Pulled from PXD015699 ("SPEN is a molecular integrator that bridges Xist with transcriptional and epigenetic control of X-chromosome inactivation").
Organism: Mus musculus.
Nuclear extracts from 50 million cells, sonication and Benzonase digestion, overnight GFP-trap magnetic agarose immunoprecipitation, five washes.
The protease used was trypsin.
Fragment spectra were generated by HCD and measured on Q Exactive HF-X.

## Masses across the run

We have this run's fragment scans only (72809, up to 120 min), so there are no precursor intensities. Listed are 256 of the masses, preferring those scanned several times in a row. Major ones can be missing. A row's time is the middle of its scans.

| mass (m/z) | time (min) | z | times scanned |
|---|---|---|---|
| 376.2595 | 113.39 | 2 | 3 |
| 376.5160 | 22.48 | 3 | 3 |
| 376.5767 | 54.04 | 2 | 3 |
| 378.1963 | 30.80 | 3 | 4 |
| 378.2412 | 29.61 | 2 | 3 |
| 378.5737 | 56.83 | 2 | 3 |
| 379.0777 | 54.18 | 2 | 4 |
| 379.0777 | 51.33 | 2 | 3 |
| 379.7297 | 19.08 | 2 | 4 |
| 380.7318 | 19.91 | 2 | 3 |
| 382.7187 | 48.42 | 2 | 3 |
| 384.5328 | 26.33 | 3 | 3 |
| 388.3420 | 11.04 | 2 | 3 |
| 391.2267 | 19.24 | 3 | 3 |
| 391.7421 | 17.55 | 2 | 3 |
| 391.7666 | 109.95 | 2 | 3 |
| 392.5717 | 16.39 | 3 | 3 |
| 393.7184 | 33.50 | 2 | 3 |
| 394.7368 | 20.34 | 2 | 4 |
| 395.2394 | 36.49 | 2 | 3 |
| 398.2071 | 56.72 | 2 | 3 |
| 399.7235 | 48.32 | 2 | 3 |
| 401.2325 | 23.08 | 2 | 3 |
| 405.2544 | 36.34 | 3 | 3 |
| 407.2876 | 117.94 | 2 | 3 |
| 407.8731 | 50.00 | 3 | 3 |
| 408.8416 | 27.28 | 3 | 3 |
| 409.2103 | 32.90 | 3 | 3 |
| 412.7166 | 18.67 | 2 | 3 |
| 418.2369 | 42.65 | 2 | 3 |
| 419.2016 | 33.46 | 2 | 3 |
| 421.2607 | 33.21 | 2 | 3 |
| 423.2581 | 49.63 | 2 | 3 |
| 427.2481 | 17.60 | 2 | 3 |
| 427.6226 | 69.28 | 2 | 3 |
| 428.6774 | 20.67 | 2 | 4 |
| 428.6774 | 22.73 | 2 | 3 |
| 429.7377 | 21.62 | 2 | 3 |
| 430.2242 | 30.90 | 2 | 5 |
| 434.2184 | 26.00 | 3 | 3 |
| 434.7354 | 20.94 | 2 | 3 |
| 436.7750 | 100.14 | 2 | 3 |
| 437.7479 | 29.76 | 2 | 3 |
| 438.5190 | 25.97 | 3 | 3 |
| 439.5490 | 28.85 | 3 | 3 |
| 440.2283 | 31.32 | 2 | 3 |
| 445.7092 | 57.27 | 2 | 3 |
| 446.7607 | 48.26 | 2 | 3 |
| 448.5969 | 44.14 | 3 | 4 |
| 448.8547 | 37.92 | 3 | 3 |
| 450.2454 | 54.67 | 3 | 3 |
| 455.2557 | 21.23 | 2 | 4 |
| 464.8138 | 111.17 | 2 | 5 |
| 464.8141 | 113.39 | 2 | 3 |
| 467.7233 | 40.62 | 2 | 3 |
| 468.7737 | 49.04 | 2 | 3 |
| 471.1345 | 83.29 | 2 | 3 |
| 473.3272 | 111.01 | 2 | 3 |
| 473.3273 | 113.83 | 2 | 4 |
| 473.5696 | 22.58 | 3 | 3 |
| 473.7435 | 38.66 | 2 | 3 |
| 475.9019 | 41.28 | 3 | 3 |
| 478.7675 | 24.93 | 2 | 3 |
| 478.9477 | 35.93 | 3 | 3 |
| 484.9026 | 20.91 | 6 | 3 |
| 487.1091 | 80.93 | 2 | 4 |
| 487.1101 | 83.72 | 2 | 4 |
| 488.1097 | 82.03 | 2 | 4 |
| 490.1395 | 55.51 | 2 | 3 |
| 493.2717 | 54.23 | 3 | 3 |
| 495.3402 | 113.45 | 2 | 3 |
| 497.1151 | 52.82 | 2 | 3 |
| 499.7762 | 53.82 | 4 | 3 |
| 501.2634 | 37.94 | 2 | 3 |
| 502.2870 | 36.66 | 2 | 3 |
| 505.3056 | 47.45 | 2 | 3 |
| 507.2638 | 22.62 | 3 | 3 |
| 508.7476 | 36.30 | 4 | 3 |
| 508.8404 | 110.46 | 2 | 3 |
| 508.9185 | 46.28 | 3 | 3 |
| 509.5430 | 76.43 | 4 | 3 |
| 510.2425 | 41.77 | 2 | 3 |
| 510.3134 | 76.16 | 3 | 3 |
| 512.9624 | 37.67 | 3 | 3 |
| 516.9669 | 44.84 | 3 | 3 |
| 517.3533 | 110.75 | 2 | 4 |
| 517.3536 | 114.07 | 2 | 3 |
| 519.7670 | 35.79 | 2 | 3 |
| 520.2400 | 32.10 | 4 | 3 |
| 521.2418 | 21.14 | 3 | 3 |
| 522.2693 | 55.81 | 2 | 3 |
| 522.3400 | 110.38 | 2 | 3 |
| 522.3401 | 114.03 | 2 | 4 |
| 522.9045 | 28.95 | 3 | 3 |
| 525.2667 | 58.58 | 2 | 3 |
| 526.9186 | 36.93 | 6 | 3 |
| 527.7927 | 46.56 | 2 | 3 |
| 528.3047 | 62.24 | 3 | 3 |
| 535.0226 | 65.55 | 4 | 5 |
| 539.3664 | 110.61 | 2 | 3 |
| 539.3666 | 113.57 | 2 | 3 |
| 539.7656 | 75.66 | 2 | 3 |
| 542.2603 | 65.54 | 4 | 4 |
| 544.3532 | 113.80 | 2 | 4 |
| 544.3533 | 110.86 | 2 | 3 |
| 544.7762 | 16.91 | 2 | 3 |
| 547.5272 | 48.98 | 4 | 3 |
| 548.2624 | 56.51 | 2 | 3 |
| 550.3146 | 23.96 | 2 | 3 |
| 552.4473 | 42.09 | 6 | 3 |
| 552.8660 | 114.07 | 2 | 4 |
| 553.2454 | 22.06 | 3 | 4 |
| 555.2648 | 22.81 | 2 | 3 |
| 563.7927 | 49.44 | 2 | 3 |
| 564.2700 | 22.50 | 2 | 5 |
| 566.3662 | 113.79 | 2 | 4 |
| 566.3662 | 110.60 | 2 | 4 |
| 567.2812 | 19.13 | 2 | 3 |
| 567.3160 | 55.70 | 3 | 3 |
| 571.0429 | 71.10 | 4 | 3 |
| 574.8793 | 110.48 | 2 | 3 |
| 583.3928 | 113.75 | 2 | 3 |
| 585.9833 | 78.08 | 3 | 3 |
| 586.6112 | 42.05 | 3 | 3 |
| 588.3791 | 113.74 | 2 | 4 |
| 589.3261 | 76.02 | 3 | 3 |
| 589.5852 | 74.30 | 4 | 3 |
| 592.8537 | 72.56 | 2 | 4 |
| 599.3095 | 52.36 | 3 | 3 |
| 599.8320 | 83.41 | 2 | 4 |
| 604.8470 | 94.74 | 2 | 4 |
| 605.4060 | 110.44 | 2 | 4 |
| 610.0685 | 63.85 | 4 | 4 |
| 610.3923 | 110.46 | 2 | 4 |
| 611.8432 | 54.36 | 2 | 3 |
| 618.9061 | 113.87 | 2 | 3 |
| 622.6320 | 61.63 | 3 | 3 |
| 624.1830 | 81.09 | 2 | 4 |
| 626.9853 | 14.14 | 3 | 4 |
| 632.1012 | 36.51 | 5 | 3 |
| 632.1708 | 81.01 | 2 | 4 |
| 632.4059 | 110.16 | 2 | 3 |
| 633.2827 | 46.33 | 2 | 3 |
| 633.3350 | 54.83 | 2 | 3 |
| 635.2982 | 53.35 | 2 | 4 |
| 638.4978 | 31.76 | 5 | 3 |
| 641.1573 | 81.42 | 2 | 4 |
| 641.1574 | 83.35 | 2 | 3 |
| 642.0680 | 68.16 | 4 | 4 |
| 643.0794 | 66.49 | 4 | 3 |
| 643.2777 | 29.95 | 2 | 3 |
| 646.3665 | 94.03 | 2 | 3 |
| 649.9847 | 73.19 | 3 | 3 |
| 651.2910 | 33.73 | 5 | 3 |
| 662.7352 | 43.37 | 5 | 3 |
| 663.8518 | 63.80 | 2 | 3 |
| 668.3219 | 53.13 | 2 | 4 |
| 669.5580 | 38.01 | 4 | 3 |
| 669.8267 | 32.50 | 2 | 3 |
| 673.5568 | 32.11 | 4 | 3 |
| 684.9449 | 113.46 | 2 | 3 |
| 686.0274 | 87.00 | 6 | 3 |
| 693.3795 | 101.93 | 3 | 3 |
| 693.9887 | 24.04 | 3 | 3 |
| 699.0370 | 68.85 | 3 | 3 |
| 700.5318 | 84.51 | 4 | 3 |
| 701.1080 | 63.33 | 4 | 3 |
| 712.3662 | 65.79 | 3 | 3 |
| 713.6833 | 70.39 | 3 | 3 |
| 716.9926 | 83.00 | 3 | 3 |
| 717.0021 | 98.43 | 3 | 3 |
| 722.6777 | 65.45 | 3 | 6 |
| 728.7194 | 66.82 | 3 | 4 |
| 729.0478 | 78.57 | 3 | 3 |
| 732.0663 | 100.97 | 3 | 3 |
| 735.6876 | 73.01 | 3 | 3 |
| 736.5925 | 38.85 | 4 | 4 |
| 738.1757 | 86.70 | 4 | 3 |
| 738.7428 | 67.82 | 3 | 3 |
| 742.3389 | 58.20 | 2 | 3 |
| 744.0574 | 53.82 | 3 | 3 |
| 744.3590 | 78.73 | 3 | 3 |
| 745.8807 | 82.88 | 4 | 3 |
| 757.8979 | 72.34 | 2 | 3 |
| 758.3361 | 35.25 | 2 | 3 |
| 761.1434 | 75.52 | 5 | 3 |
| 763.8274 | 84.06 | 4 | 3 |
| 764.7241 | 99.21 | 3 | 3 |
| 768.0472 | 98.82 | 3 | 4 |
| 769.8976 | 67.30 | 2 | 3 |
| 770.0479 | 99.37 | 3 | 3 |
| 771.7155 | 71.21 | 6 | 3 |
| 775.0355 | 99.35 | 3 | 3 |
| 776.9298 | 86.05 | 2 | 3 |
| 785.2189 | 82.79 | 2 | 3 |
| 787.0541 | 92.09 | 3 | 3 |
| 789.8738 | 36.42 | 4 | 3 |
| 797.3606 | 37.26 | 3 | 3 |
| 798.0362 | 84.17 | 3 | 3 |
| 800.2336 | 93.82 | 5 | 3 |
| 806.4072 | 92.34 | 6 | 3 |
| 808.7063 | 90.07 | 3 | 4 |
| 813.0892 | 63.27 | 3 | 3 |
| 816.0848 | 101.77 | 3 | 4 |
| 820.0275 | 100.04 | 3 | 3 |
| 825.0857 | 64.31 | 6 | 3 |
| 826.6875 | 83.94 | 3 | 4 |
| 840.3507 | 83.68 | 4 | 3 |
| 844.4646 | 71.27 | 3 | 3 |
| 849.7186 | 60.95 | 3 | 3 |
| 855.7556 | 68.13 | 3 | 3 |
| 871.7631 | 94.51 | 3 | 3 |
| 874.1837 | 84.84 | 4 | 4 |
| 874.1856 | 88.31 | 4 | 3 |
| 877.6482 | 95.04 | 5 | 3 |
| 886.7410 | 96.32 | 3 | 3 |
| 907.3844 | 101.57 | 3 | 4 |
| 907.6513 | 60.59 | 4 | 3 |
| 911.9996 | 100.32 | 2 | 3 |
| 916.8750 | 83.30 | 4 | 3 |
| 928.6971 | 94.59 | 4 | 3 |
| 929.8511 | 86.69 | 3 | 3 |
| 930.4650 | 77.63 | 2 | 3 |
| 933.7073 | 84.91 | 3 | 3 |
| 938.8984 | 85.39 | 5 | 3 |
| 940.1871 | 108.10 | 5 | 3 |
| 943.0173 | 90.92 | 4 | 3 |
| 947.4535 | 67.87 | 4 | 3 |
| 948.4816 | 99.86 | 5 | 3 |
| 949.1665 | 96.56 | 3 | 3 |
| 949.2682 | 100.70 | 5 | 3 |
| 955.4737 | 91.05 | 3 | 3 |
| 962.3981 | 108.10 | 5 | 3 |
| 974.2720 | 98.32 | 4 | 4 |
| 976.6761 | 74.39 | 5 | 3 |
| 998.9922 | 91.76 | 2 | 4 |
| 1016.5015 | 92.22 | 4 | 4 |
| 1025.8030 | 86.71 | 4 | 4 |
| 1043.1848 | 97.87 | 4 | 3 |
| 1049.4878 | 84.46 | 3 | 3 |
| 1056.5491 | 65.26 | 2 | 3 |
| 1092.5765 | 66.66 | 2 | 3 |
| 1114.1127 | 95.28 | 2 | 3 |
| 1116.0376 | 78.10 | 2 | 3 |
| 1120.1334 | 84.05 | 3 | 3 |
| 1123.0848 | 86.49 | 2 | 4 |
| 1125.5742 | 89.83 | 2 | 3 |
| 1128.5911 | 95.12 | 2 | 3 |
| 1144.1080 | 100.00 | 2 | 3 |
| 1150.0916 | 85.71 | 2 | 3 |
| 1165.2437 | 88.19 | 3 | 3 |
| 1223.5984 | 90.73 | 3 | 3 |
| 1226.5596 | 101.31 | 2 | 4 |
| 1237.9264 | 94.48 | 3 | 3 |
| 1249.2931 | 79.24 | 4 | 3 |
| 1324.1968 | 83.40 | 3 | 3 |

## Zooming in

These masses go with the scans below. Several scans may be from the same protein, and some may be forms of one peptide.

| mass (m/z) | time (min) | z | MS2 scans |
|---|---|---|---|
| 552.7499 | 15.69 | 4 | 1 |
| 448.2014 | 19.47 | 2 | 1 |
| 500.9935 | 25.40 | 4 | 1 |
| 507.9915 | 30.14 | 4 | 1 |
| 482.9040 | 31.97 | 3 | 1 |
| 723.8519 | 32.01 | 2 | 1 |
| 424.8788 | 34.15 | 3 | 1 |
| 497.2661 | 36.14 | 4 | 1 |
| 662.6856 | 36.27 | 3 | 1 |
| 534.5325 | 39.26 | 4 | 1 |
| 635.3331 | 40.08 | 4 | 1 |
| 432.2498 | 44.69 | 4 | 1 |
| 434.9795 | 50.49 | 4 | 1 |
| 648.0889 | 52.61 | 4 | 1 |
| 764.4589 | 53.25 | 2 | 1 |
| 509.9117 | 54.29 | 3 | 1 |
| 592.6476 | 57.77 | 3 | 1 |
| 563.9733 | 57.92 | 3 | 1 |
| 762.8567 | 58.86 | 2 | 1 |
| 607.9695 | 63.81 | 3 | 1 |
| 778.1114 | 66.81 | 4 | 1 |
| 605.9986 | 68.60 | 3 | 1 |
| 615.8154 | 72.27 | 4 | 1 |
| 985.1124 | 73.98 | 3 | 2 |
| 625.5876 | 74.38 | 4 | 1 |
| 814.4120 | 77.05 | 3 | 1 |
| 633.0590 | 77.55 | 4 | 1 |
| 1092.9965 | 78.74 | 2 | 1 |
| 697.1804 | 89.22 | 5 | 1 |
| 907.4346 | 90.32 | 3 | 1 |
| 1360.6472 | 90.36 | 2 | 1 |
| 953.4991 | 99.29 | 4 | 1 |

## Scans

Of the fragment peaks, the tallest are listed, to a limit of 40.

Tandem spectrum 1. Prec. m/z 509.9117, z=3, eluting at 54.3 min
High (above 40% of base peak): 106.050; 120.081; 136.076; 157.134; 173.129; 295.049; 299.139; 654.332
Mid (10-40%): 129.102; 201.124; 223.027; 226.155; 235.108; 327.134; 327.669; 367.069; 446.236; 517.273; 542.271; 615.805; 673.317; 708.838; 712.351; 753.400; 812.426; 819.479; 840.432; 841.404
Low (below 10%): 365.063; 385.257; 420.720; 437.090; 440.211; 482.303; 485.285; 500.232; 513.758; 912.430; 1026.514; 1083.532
Candidate: YYLAPKIEDEEAS (90%)
Ions assigned: y1 at 106.05, Y immonium at 136.08, a2 at 299.14, b2 at 327.13, b3 at 440.21, y9-18^2 at 500.23, int. PKIEDE at 712.35

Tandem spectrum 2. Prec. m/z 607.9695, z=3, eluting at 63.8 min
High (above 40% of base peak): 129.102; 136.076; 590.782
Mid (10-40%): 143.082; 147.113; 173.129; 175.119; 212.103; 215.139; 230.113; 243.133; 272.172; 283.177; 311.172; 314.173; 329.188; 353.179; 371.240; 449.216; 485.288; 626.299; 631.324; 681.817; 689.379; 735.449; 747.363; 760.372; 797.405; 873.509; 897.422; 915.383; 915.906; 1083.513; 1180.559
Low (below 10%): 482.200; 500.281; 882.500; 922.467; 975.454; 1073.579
Candidate: AGTVLEAPWHEMEVPR (99%)
Ions assigned: y1 at 175.12, b3-18 at 212.10, int. LE-28 at 215.14, b3 at 230.11, int. LE at 243.13, y2 at 272.17, b4-18 at 311.17, int. LEA at 314.17, y3 at 371.24, y7^2 at 449.22, y4 at 500.28, y9^2 at 590.78, y10^2 at 626.30, y5 at 631.32, y11-18^2 at 681.82, y12^2 at 747.36, y6 at 760.37, y7 at 897.42, y8 at 1083.51, y9 at 1180.56

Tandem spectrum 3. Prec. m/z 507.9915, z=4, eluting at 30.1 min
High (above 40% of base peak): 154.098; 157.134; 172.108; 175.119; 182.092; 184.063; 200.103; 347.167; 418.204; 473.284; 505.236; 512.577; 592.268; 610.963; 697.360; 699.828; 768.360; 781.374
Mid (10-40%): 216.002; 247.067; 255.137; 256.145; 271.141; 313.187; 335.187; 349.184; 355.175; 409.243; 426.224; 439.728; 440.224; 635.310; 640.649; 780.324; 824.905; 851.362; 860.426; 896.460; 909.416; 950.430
Candidate: no reliable match

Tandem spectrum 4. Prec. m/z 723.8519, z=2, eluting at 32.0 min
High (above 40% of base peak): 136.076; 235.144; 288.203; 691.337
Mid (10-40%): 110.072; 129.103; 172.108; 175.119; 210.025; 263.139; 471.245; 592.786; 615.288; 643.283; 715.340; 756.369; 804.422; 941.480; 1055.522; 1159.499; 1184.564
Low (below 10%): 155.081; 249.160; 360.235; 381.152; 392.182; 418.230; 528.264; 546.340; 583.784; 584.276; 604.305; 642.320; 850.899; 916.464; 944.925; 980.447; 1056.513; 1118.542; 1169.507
Candidate: YVENHISSNDLR (99%)
Ions assigned: H immonium at 110.07, Y immonium at 136.08, y1 at 175.12, a2 at 235.14, b2 at 263.14, y2 at 288.20, int. ENH at 381.15, b3 at 392.18, y8^2 at 471.25, y9^2 at 528.26, y10-18^2 at 583.78, y10-17^2 at 584.28, y10^2 at 592.79, y5 at 604.31, a5 at 615.29, y11^2 at 642.32, b5 at 643.28, y6 at 691.34, p-17^2 at 715.34, b6 at 756.37, y7 at 804.42, y8 at 941.48, y9 at 1055.52, b10 at 1159.50, y10 at 1184.56

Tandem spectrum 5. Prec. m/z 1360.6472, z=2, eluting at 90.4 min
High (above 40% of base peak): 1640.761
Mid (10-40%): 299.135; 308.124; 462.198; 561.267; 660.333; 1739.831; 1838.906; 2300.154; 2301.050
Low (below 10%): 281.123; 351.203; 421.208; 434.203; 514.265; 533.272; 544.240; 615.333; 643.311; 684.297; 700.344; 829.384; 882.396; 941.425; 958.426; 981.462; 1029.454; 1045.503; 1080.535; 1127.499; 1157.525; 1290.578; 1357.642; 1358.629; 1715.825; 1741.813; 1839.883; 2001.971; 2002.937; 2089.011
Candidate: SGYIPSNYVVPADSIQAEEWYFGK (99%)
Ions assigned: int. PSN-18 at 281.12, int. PSN at 299.14, b3 at 308.12, y3 at 351.20, b4 at 421.21, int. PSNY at 462.20, y4 at 514.27, int. PSNYV at 561.27, int. PSNYVV at 660.33, y5 at 700.34, y6 at 829.38, b8 at 882.40, y7 at 958.43, b9 at 981.46, y8 at 1029.45, b10 at 1080.54, y9 at 1157.53, y11 at 1357.64, y14 at 1640.76, y15 at 1739.83, y16 at 1838.91, y17 at 2001.97, b19-18 at 2002.94

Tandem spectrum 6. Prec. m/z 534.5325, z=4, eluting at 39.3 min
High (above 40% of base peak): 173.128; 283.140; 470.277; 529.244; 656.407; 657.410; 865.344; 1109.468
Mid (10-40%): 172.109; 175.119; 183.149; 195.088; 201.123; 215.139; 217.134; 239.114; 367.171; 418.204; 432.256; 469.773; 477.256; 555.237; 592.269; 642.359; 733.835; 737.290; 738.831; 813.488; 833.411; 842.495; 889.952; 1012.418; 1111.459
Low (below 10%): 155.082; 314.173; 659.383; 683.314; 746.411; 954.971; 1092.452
Candidate: KVELDEYRENISQVKER (90%)
Ions assigned: y1 at 175.12, y3 at 432.26, y5-17 at 642.36, y5 at 659.38, y6 at 746.41, y13^2 at 833.41, y14^2 at 889.95

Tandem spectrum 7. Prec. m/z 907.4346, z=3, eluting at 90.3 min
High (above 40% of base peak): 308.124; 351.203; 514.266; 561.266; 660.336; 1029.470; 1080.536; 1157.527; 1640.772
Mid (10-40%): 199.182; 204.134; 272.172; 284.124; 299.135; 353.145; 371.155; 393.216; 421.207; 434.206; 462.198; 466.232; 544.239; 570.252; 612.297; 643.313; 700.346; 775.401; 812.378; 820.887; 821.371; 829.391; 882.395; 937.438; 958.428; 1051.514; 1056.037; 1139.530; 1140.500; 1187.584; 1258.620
The same neutral mass as scan 5, in a different charge state and at about the same time. The peaks in common include scan 5's y3, y4, y5, y6, y7, y8, y9 and y14.
Candidate: SGYIPSNYVVPADSIQAEEWYFGK (99%)
Ions assigned: y2 at 204.13, int. PAD at 284.12, int. PSN at 299.14, b3 at 308.12, y3 at 351.20, int. PADS at 371.16, a4 at 393.22, b4 at 421.21, int. PSNY at 462.20, y4 at 514.27, int. PSNYV at 561.27, int. PADSIQ at 612.30, int. PSNYVV at 660.34, y5 at 700.35, y14^2 at 820.89, y6 at 829.39, b8 at 882.40, y7 at 958.43, y8 at 1029.47, b10 at 1080.54, y9-17 at 1140.50, y9 at 1157.53, y14 at 1640.77

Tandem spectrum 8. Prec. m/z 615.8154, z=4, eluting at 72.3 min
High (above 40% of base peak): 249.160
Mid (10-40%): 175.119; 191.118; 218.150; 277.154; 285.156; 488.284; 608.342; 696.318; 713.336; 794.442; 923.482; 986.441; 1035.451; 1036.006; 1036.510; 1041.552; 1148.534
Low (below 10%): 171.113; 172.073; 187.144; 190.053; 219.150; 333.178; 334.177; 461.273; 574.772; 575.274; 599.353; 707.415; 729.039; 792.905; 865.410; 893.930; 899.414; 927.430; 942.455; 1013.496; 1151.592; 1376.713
Candidate: LYIGNLSDHAGPADLESVFKDAK (99%)
Ions assigned: int. IG at 171.11, int. GN at 172.07, y2 at 218.15, a2 at 249.16, b2 at 277.15, int. IGN at 285.16, y3 at 333.18, int. YIG at 334.18, y4 at 461.27, y5 at 608.34, y6 at 707.42, y15^2 at 792.91, y7 at 794.44, y17^2 at 893.93, y8 at 923.48, b9 at 1013.50, y20^2 at 1036.01, y20^2 M+1 at 1036.51, y10 at 1151.59, y13 at 1376.71

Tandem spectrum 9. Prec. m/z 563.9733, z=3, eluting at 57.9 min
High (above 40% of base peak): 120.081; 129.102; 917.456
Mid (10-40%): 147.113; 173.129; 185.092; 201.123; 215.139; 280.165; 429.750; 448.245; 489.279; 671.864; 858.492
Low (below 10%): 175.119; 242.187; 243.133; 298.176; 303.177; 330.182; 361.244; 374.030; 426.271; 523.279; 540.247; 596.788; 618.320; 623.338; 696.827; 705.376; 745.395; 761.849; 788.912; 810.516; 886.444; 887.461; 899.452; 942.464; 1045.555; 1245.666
Candidate: LSFPSIKPDTDQTLK (99%)
Ions assigned: F immonium at 120.08, y1-18 at 129.10, y1 at 147.11, a2 at 173.13, int. PS at 185.09, b2 at 201.12, int. TL at 215.14, y2-18 at 242.19, int. PSI-18 at 280.17, int. PSI at 298.18, b3-18 at 330.18, y3 at 361.24, int. PSIK at 426.27, y12^3 at 448.25, y9^2 at 523.28, y11^2 at 623.34, y12^2 at 671.86, y6 at 705.38, y13^2 at 745.40, y14^2 at 788.91, y8-18 at 899.45, y8 at 917.46, y9 at 1045.56, y11 at 1245.67

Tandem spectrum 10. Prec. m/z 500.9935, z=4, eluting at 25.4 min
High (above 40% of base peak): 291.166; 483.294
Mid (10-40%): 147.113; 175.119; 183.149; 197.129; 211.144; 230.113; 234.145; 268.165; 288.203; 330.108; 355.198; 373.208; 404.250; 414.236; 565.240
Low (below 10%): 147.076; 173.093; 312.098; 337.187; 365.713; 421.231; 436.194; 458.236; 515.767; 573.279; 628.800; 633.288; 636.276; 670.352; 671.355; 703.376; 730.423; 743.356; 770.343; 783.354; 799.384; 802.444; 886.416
Candidate: SSTQLHELTPHHQSGGER (90%)
Ions assigned: a2 at 147.08, y1 at 175.12, y6 at 633.29, y7 at 770.34, b7 at 783.35, y14^2 at 799.38

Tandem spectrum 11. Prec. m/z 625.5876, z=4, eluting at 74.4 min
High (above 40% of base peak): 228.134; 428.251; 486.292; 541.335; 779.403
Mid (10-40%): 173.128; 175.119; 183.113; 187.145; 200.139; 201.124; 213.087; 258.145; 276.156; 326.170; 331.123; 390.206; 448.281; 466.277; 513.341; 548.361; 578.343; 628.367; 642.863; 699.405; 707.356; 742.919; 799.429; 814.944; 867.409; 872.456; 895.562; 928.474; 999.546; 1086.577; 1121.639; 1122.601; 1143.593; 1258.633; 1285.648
Candidate: KEGLISQDGSSLEALLRTDPLEK (99%)
Ions assigned: int. IS-28 at 173.13, int. IS-18 at 183.11, int. IS at 201.12, int. DP at 213.09, b2 at 258.15, y2 at 276.16, int. DPL at 326.17, int. SQD at 331.12, b4 at 428.25, y4 at 486.29, a5 at 513.34, b5 at 541.34, y10^2 at 578.34, b6 at 628.37, y11^2 at 642.86, y12^2 at 699.41, y13^2 at 742.92, y15^2 at 814.94, y16^2 at 872.46, b9 at 928.47

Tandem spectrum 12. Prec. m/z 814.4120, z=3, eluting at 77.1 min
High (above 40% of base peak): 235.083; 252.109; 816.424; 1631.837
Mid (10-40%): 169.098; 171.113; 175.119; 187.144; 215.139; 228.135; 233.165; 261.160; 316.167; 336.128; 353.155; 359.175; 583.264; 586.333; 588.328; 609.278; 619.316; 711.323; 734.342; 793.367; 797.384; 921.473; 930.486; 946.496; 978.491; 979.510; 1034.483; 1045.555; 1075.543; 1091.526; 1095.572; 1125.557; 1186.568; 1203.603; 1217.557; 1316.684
Candidate: NHTMVQVPAFLQELVDRDNSK (99%)
Ions assigned: int. PA at 169.10, int. VQ at 228.14, int. FL-28 at 233.17, b2-17 at 235.08, b2 at 252.11, int. FL at 261.16, int. PAF at 316.17, b3-17 at 336.13, b3 at 353.16, int. MVQ at 359.18, b5 at 583.26, y5 at 619.32, b6 at 711.32, y6 at 734.34, b7-17 at 793.37, y14^2 at 816.42, y16-17^2 at 921.47, y8 at 946.50, b9 at 978.49, y17^2 at 979.51, y9 at 1075.54, y19^2 at 1095.57, b10 at 1125.56, y10-17 at 1186.57, y10 at 1203.60, y11 at 1316.68, y14 at 1631.84

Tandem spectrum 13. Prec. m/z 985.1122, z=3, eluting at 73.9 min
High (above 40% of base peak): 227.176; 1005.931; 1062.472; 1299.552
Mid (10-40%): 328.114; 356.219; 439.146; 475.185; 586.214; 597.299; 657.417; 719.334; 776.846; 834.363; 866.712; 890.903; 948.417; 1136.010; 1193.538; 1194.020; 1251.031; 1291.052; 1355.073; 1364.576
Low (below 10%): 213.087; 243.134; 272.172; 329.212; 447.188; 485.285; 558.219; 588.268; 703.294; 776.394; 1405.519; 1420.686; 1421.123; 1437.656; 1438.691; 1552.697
Candidate: IIEPDDFLDDLDDEDYEEDTPKRR (99%)
Ions assigned: int. PD at 213.09, b2 at 227.18, int. IE at 243.13, int. PDD at 328.11, y5^2 at 329.21, b3 at 356.22, int. PDDF at 475.19, int. PDDFL at 588.27, y9^2 at 597.30, y5 at 657.42, int. PDDFLD at 703.29, y11^2 at 719.33, y12^2 at 776.85, y13^2 at 834.36, y21^3 at 866.71, y14^2 at 890.90, y15^2 at 948.42, y16^2 at 1005.93, y17^2 at 1062.47, y18^2 at 1136.01, y20^2 at 1251.03, y21-17^2 at 1291.05, y21^2 at 1299.55, y22-18^2 at 1355.07, y11 at 1437.66, y12 at 1552.70

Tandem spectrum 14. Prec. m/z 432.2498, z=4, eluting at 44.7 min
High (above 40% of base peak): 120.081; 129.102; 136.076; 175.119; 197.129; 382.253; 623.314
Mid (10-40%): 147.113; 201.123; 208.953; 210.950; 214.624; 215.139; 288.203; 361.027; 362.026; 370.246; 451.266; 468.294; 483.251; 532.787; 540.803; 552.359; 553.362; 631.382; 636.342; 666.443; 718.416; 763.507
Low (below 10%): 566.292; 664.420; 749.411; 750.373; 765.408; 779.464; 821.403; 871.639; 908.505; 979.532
Candidate: LKQIYTAEEKYVLK (90%)
Ions assigned: y1-18 at 129.10, Y immonium at 136.08, y1 at 147.11, b3 at 370.25, y9^2 at 540.80, y6 at 779.46, y7 at 908.51, y8 at 979.53

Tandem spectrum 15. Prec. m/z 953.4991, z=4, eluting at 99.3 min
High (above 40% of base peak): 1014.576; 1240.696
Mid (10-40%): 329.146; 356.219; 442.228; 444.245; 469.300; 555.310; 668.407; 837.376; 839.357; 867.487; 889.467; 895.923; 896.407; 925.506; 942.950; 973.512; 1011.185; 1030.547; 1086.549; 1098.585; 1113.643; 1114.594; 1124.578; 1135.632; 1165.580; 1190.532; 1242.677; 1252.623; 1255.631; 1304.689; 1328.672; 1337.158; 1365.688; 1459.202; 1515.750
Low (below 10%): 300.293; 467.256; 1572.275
Candidate: AQELLLILDEYWQNHPELHDIPIYYASSLAKK (90%)
Ions assigned: b3 at 329.15, b4 at 442.23, int. ELLL at 469.30, b5 at 555.31, b6 at 668.41, y8 at 867.49, b16-18^2 at 973.51, y9 at 1030.55, y19^2 at 1098.59, y11 at 1240.70, y21^2 at 1255.63, y22-17^2 at 1328.67, y22^2 at 1337.16, y24^2 at 1459.20, y25^2 at 1515.75, y26^2 at 1572.28

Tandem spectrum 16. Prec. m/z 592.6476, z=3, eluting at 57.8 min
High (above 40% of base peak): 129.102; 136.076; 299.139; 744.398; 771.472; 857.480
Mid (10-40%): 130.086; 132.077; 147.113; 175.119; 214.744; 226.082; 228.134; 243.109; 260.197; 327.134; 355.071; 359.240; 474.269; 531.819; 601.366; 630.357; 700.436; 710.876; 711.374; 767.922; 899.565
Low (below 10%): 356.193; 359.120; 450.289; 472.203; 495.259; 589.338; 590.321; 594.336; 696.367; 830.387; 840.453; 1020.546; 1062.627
Candidate: NQLNEDYKAVNNLLK (99%)
Ions assigned: y1-18 at 129.10, y1-17 at 130.09, Y immonium at 136.08, y1 at 147.11, b2-17 at 226.08, int. LN at 228.13, b2 at 243.11, y2 at 260.20, b3 at 356.19, int. NED at 359.12, y8^2 at 450.29, int. LNED at 472.20, y9^2 at 531.82, y10^2 at 589.34, y5 at 601.37, y6 at 700.44, y12^2 at 710.88, y12^2 M+1 at 711.37, y7 at 771.47, y8 at 899.57, y9 at 1062.63

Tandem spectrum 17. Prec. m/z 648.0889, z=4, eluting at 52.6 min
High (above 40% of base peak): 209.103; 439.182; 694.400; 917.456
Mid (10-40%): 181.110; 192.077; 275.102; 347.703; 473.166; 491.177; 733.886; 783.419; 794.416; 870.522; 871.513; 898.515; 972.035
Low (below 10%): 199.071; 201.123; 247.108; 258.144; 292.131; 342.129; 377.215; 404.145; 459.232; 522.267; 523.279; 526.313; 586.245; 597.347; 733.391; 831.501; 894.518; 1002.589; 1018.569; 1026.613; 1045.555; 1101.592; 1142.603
Relative to scan 9, this peptide measures about 899.43 Da heavier. Shared peaks include scan 9's y8, y9 and y9^2.
Candidate: AHPPEDPRLSFPSIKPDTDQTLK (60%); or something else (40%)
Ions assigned: a2 at 181.11, b2 at 209.10, int. PED at 342.13, int. PPED at 439.18, y8^2 at 459.23, y9^2 at 523.28, y21^3 at 794.42, y8 at 917.46, y17^2 at 972.04, y9 at 1045.56, y20^2 at 1142.60

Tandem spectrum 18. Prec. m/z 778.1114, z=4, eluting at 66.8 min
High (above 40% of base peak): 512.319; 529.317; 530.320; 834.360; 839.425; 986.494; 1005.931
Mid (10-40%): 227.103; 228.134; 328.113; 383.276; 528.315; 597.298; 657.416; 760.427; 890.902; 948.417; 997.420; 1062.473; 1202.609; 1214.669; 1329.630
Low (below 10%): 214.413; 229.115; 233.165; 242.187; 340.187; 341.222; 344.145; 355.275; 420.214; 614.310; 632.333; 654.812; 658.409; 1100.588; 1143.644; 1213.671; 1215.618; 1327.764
Relative to scan 13, the neutral mass is about 156.10 Da heavier. Recurring here: that scan's y5, y9^2, y13^2, y14^2, y15^2, y16^2 and y17^2. Moved by the same mass: that scan's b2 to 383.28 (b3 here), b3 to 512.32 (b4 here).
Candidate: RIIEPDDFLDDLDDEDYEEDTPKRR (90%)
Ions assigned: int. EP at 227.10, int. PDD at 328.11, int. IEP at 340.19, int. LDD at 344.15, b3 at 383.28, b7^2 at 420.21, b4 at 512.32, y9^2 at 597.30, y10^2 at 654.81, y5 at 657.42, y13^2 at 834.36, b7 at 839.43, y14^2 at 890.90, y15^2 at 948.42, b8 at 986.49, y16-17^2 at 997.42, y16^2 at 1005.93, y17^2 at 1062.47, b11 at 1329.63

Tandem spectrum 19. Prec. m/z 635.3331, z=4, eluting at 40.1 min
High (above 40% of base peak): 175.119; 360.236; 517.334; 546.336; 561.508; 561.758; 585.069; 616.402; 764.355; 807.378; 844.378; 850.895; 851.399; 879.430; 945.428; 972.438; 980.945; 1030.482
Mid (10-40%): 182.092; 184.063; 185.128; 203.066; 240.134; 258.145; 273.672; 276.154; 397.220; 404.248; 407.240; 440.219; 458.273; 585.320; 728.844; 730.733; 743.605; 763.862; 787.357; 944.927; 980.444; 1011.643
Candidate: SDFKEYEKEQDKPANLVLKEK (90%)
Ions assigned: b2 at 203.07, y2-18 at 258.15, y2 at 276.15, y3 at 404.25, y4 at 517.33, y5 at 616.40, b12^2 at 764.36

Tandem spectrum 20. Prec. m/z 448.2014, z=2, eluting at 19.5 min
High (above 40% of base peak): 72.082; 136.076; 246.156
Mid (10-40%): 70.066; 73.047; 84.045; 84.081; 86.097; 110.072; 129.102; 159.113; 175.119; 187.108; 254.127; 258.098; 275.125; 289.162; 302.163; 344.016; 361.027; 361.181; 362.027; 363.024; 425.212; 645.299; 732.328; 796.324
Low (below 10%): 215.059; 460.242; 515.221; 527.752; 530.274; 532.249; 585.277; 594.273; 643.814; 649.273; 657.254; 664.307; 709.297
Candidate: VSDYEM[Oxidation]K[Label:13C(6)15N(2)] (55%); or something else (45%)
Ions assigned: V immonium at 72.08, E-18 immonium at 84.05, Y immonium at 136.08, a2 at 159.11, b2 at 187.11, y2 at 302.16, y4-64 at 530.27, y4 at 594.27, y5-64 at 645.30, y5 at 709.30, y6-64 at 732.33, y6 at 796.32

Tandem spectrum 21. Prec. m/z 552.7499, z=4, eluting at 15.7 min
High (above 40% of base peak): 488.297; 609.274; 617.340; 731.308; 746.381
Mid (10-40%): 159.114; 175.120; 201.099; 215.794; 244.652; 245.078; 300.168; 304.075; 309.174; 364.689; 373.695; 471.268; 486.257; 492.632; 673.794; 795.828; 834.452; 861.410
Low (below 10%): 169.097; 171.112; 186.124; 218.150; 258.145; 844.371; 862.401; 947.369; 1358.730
Candidate: no peptide assigned

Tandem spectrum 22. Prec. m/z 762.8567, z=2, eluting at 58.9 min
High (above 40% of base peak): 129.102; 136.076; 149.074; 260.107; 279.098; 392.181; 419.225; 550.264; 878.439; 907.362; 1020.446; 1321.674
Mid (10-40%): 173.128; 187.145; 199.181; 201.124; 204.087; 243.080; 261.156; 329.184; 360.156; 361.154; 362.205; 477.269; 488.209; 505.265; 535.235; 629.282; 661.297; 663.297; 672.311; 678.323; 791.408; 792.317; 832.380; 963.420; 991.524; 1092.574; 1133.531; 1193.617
Candidate: YDLILDEQGEDSK (99%)
Ions assigned: y1-18 at 129.10, Y immonium at 136.08, b2 at 279.10, b3 at 392.18, a4 at 477.27, b4 at 505.27, y5 at 535.24, y6 at 663.30, y8 at 907.36, y9 at 1020.45, y10 at 1133.53
Another precursor seems to contribute: MQTDKPFDQTTISLQMGTNK [z=3] - b2 at 260.11, y2 at 261.16, b3 at 361.15, y3 at 362.21, y4 at 419.23, y5 at 550.26, y6 at 678.32, y7 at 791.41, y8 at 878.44, b8 at 963.42, y9 at 991.52, y10 at 1092.57, y11 at 1193.62, y12 at 1321.67

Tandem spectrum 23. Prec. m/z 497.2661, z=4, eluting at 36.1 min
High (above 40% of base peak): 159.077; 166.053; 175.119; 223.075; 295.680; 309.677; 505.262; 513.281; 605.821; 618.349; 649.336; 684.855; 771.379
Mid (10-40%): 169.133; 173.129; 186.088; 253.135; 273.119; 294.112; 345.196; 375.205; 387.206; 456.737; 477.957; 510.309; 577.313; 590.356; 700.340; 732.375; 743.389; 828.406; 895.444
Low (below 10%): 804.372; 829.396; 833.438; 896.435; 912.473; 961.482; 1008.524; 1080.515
Candidate: HRGPGLASGQLYSYPARR (99%)
Ions assigned: int. AS at 159.08, y1 at 175.12, int. GQ at 186.09, b5^2 at 253.14, int. SGQ at 273.12, b6^2 at 309.68, b7^2 at 345.20, y6^2 at 375.21, y7^2 at 456.74, b5 at 505.26, y8^2 at 513.28, y9^2 at 577.31, a6 at 590.36, y10^2 at 605.82, b6 at 618.35, y11^2 at 649.34, y12^2 at 684.86, y6-17 at 732.38, b9 at 833.44, y7-17 at 895.44, y7 at 912.47, y8-17 at 1008.52

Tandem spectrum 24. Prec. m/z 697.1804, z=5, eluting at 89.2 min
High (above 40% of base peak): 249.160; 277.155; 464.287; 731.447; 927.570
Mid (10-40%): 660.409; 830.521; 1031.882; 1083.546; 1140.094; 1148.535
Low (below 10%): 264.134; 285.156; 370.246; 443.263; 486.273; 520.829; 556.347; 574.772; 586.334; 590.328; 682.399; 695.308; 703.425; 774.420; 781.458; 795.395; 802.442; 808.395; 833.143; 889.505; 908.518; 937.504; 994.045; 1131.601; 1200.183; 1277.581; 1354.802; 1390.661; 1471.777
Candidate: LYIGNLSDHAGPADLESVFKDAKIPVAGPFLVK (60%); or something else (40%)
Ions assigned: a2 at 249.16, b2 at 277.16, int. IGN at 285.16, int. KDAK at 443.26, y9^2 at 464.29, y10^2 at 520.83, y6 at 660.41, y7 at 731.45, y8 at 830.52, y9 at 927.57, y13 at 1354.80

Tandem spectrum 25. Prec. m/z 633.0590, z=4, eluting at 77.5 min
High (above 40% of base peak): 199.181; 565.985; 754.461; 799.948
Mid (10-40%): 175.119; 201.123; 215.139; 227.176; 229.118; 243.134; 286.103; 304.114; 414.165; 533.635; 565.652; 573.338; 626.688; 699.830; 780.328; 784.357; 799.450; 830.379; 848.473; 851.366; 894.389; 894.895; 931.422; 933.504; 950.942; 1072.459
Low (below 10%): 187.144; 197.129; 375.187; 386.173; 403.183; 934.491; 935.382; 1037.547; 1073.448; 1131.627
Candidate: LITSDVLEEMLNVHDHYQNMK (90%)
Ions assigned: a2 at 199.18, b2 at 227.18, y11^2 at 699.83, y14^2 at 894.39, y14^2 M+1 at 894.90, y15^2 at 950.94, y8 at 1072.46

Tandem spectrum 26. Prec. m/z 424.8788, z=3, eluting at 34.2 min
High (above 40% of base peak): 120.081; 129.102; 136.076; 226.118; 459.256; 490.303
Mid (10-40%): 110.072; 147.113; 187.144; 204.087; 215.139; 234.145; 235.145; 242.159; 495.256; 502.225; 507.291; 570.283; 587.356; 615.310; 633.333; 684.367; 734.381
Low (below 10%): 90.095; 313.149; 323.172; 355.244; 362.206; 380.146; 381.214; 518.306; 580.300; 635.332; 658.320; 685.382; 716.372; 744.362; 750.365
Candidate: SDKGNLYNFSK (99%)
Ions assigned: F immonium at 120.08, y1-18 at 129.10, Y immonium at 136.08, y1 at 147.11, y2 at 234.15, b3-18 at 313.15, y3 at 381.21, y4 at 495.26, b5 at 502.23, b6 at 615.31, y5 at 658.32
Another precursor seems to contribute: KTLFPPQPQSK [z=3] - y3 at 362.21, y4 at 459.26, b4 at 490.30, b5 at 587.36, y6 at 684.37

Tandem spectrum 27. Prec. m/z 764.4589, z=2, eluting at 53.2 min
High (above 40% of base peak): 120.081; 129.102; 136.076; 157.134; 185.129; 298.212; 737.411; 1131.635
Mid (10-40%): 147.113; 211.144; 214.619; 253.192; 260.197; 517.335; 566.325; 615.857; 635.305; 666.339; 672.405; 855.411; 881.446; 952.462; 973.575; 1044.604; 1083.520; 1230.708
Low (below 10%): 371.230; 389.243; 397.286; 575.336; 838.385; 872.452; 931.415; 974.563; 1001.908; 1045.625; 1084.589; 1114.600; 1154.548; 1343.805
Candidate: ALLVSANQTLKELK (99%)
Ions assigned: y1-18 at 129.10, y1 at 147.11, a2 at 157.13, b2 at 185.13, y2 at 260.20, b3 at 298.21, y3-18 at 371.23, y3 at 389.24, b4 at 397.29, y4 at 517.34, y10^2 at 566.33, y11^2 at 615.86, y12^2 at 672.41, y8 at 973.58, y9 at 1044.60, y10-17 at 1114.60, y10 at 1131.64, y11 at 1230.71, y12 at 1343.81

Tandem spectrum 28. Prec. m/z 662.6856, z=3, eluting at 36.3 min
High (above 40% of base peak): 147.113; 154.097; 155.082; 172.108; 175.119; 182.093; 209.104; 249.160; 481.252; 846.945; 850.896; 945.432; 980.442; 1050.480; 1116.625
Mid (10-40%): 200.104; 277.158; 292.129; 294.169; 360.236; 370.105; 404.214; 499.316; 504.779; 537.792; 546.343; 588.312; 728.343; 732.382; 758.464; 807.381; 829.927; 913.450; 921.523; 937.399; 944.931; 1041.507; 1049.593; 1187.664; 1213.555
Candidate: HRGPGLASGQLYSYPARR (90%)
Ions assigned: y1 at 175.12, b2 at 294.17, b10^2 at 481.25, y4 at 499.32, b11^2 at 537.79, y6-17 at 732.38, y16^2 at 846.95

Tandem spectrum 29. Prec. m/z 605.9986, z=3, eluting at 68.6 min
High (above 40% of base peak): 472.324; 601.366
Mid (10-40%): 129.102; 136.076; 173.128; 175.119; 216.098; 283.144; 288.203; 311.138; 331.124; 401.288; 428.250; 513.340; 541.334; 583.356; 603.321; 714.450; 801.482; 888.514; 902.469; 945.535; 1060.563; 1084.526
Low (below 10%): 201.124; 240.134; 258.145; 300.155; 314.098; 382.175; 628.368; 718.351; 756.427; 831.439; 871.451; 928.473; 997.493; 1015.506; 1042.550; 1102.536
Against scan 11, the neutral mass is about 683.35 Da lighter. The peaks in common include that scan's b2, b4, b5, b6 and b9.
Candidate: KEGLISQDGSSLEALLR (99%)
Ions assigned: int. IS-28 at 173.13, y1 at 175.12, int. IS at 201.12, int. SQ at 216.10, b2-18 at 240.13, b2 at 258.15, y2 at 288.20, int. EGL at 300.16, int. SQD at 331.12, y3 at 401.29, b4 at 428.25, y4 at 472.32, a5 at 513.34, b5 at 541.33, y5-18 at 583.36, y5 at 601.37, b6 at 628.37, y6 at 714.45, b7 at 756.43, y7 at 801.48, b8 at 871.45, y8 at 888.51, b9 at 928.47, y9 at 945.54, b10-18 at 997.49, b10 at 1015.51, y10-18 at 1042.55, y10 at 1060.56, b11-18 at 1084.53, b11 at 1102.54
Another precursor seems to contribute: FYALDPSFPR [z=2] - b2 at 311.14, b3 at 382.18, y5 at 603.32, y6 at 718.35, y7 at 831.44, y8 at 902.47

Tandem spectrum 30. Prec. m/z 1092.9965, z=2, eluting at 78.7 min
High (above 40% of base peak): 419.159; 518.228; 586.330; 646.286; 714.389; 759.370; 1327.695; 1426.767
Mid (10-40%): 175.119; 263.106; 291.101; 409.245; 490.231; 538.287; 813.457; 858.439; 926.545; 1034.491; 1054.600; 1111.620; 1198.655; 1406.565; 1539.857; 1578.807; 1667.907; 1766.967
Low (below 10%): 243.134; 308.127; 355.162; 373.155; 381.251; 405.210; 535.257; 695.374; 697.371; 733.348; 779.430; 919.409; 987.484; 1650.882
Candidate: [Gln->pyro-Glu]-QLALEQLDEQDGEAEQSNGK (90%)
Ions assigned: a4 at 381.25, y4 at 405.21, b4 at 409.25, b5 at 538.29, y7 at 733.35, b7 at 779.43, y9 at 919.41, y13 at 1406.57

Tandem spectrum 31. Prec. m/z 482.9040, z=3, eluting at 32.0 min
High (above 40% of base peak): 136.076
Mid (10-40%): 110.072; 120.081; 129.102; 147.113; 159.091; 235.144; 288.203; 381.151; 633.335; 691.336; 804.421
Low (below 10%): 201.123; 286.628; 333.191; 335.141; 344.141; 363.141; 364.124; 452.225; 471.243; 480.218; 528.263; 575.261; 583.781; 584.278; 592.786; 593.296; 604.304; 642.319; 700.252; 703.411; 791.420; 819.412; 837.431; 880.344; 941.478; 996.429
Same neutral mass as scan 4, at another charge and at about the same time. Shared peaks include scan 4's y5, y6, y7, y8, y8^2, y9^2, y10^2 and y11^2.
Candidate: YVENHISSNDLR (99%)
Ions assigned: H immonium at 110.07, Y immonium at 136.08, int. IS at 201.12, a2 at 235.14, y2 at 288.20, int. ENH-18 at 363.14, int. ENH at 381.15, int. NHIS at 452.23, y8^2 at 471.24, int. VENH at 480.22, y9^2 at 528.26, y10-18^2 at 583.78, y10-17^2 at 584.28, y10^2 at 592.79, y5 at 604.30, y11^2 at 642.32, y6 at 691.34, y7 at 804.42, y8 at 941.48

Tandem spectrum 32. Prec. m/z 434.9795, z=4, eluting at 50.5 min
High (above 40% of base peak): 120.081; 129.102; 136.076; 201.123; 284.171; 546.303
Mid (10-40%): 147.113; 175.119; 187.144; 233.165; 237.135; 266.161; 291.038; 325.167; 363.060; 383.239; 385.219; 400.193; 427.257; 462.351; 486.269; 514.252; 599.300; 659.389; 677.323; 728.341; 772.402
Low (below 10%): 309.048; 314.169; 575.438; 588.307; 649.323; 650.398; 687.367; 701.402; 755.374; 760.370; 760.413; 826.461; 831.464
Candidate: DLREYTQATIYVHK (99%)
Ions assigned: y1-18 at 129.10, Y immonium at 136.08, y1 at 147.11, a2 at 201.12, int. VH at 237.14, y2-18 at 266.16, y2 at 284.17, y3 at 383.24, b3 at 385.22, y4 at 546.30, y5 at 659.39, b5 at 677.32, y7 at 831.46

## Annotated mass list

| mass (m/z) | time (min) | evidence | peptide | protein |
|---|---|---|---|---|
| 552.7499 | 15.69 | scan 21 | unknown | - |
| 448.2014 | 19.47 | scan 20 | VSDYEM[Oxidation]K[Label:13C(6)15N(2)] (uncertain) | Pcna, if the peptide is right |
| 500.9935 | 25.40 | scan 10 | SSTQLHELTPHHQSGGER | Smc5 |
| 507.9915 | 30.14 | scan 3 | unknown | - |
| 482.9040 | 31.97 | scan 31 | YVENHISSNDLR | Smc5 |
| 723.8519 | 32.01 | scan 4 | YVENHISSNDLR | Smc5 |
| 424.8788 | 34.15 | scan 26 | SDKGNLYNFSK | Ino80 |
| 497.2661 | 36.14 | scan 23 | HRGPGLASGQLYSYPARR | Dpf2 |
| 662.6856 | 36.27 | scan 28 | HRGPGLASGQLYSYPARR | Dpf2 |
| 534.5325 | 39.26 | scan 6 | KVELDEYRENISQVKER | Smc5 |
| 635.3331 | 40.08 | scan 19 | SDFKEYEKEQDKPANLVLKEK | Ppil4 |
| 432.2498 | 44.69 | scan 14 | LKQIYTAEEKYVLK | Smc5 |
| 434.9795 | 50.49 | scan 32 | DLREYTQATIYVHK | Usp48 |
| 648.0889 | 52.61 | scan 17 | AHPPEDPRLSFPSIKPDTDQTLK (uncertain) | Dpf2, if the peptide is right |
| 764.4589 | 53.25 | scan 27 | ALLVSANQTLKELK | Usp48 |
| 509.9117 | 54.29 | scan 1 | YYLAPKIEDEEAS | Pcna |
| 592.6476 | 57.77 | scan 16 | NQLNEDYKAVNNLLK | Usp48 |
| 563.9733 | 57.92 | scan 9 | LSFPSIKPDTDQTLK | Dpf2 |
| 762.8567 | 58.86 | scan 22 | YDLILDEQGEDSK | Ppil4 |
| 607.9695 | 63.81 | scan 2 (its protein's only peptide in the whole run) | AGTVLEAPWHEMEVPR | Ankrd11 (rests on one peptide) |
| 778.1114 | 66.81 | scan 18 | RIIEPDDFLDDLDDEDYEEDTPKRR | Dpf2 |
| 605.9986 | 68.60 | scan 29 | KEGLISQDGSSLEALLR | Dpf2 |
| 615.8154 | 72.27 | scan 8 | LYIGNLSDHAGPADLESVFKDAK | Igf2bp3 |
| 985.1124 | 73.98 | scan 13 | IIEPDDFLDDLDDEDYEEDTPKRR | Dpf2 |
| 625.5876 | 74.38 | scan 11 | KEGLISQDGSSLEALLRTDPLEK | Dpf2 |
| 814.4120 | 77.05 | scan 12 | NHTMVQVPAFLQELVDRDNSK | Usp48 |
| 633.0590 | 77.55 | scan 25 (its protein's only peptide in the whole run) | LITSDVLEEMLNVHDHYQNMK | Snapc1 (rests on one peptide) |
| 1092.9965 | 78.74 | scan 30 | [Gln->pyro-Glu]-QLALEQLDEQDGEAEQSNGK | Usp48 |
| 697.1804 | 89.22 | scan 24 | LYIGNLSDHAGPADLESVFKDAKIPVAGPFLVK (uncertain) | Igf2bp3, if the peptide is right |
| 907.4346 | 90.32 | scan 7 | SGYIPSNYVVPADSIQAEEWYFGK | Yes1 |
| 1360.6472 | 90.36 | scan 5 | SGYIPSNYVVPADSIQAEEWYFGK | Yes1 |
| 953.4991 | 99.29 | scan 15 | AQELLLILDEYWQNHPELHDIPIYYASSLAKK | Cpsf3 |

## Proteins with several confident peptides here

- Scans 4, 6, 10, 14 and 31: 4 peptides of Structural maintenance of chromosomes protein 5 (Smc5, Q8CG46). These scans cover residues 499-510, 609-622, 911-927 and 979-996 of its 1101 residues.
- Scans 9, 11, 13, 18, 23, 28 and 29: 6 peptides of Zinc finger protein ubi-d4 (Dpf2, Q61103). These scans cover residues 61-78, 93-130 and 156-180 of its 391 residues. Scan 17 may belong here too.
- Scans 12, 16, 27, 30 and 32: 5 peptides of Ubiquitin carboxyl-terminal hydrolase 48 (Usp48, Q3V0C5). These scans cover residues 425-445, 568-582, 602-621, 872-885 and 963-976 of its 1052 residues.
- Scans 19 and 22: 2 peptides of Peptidyl-prolyl cis-trans isomerase-like 4 (Ppil4, Q9CXG3). These scans cover residues 334-354 and 363-375 of its 492 residues.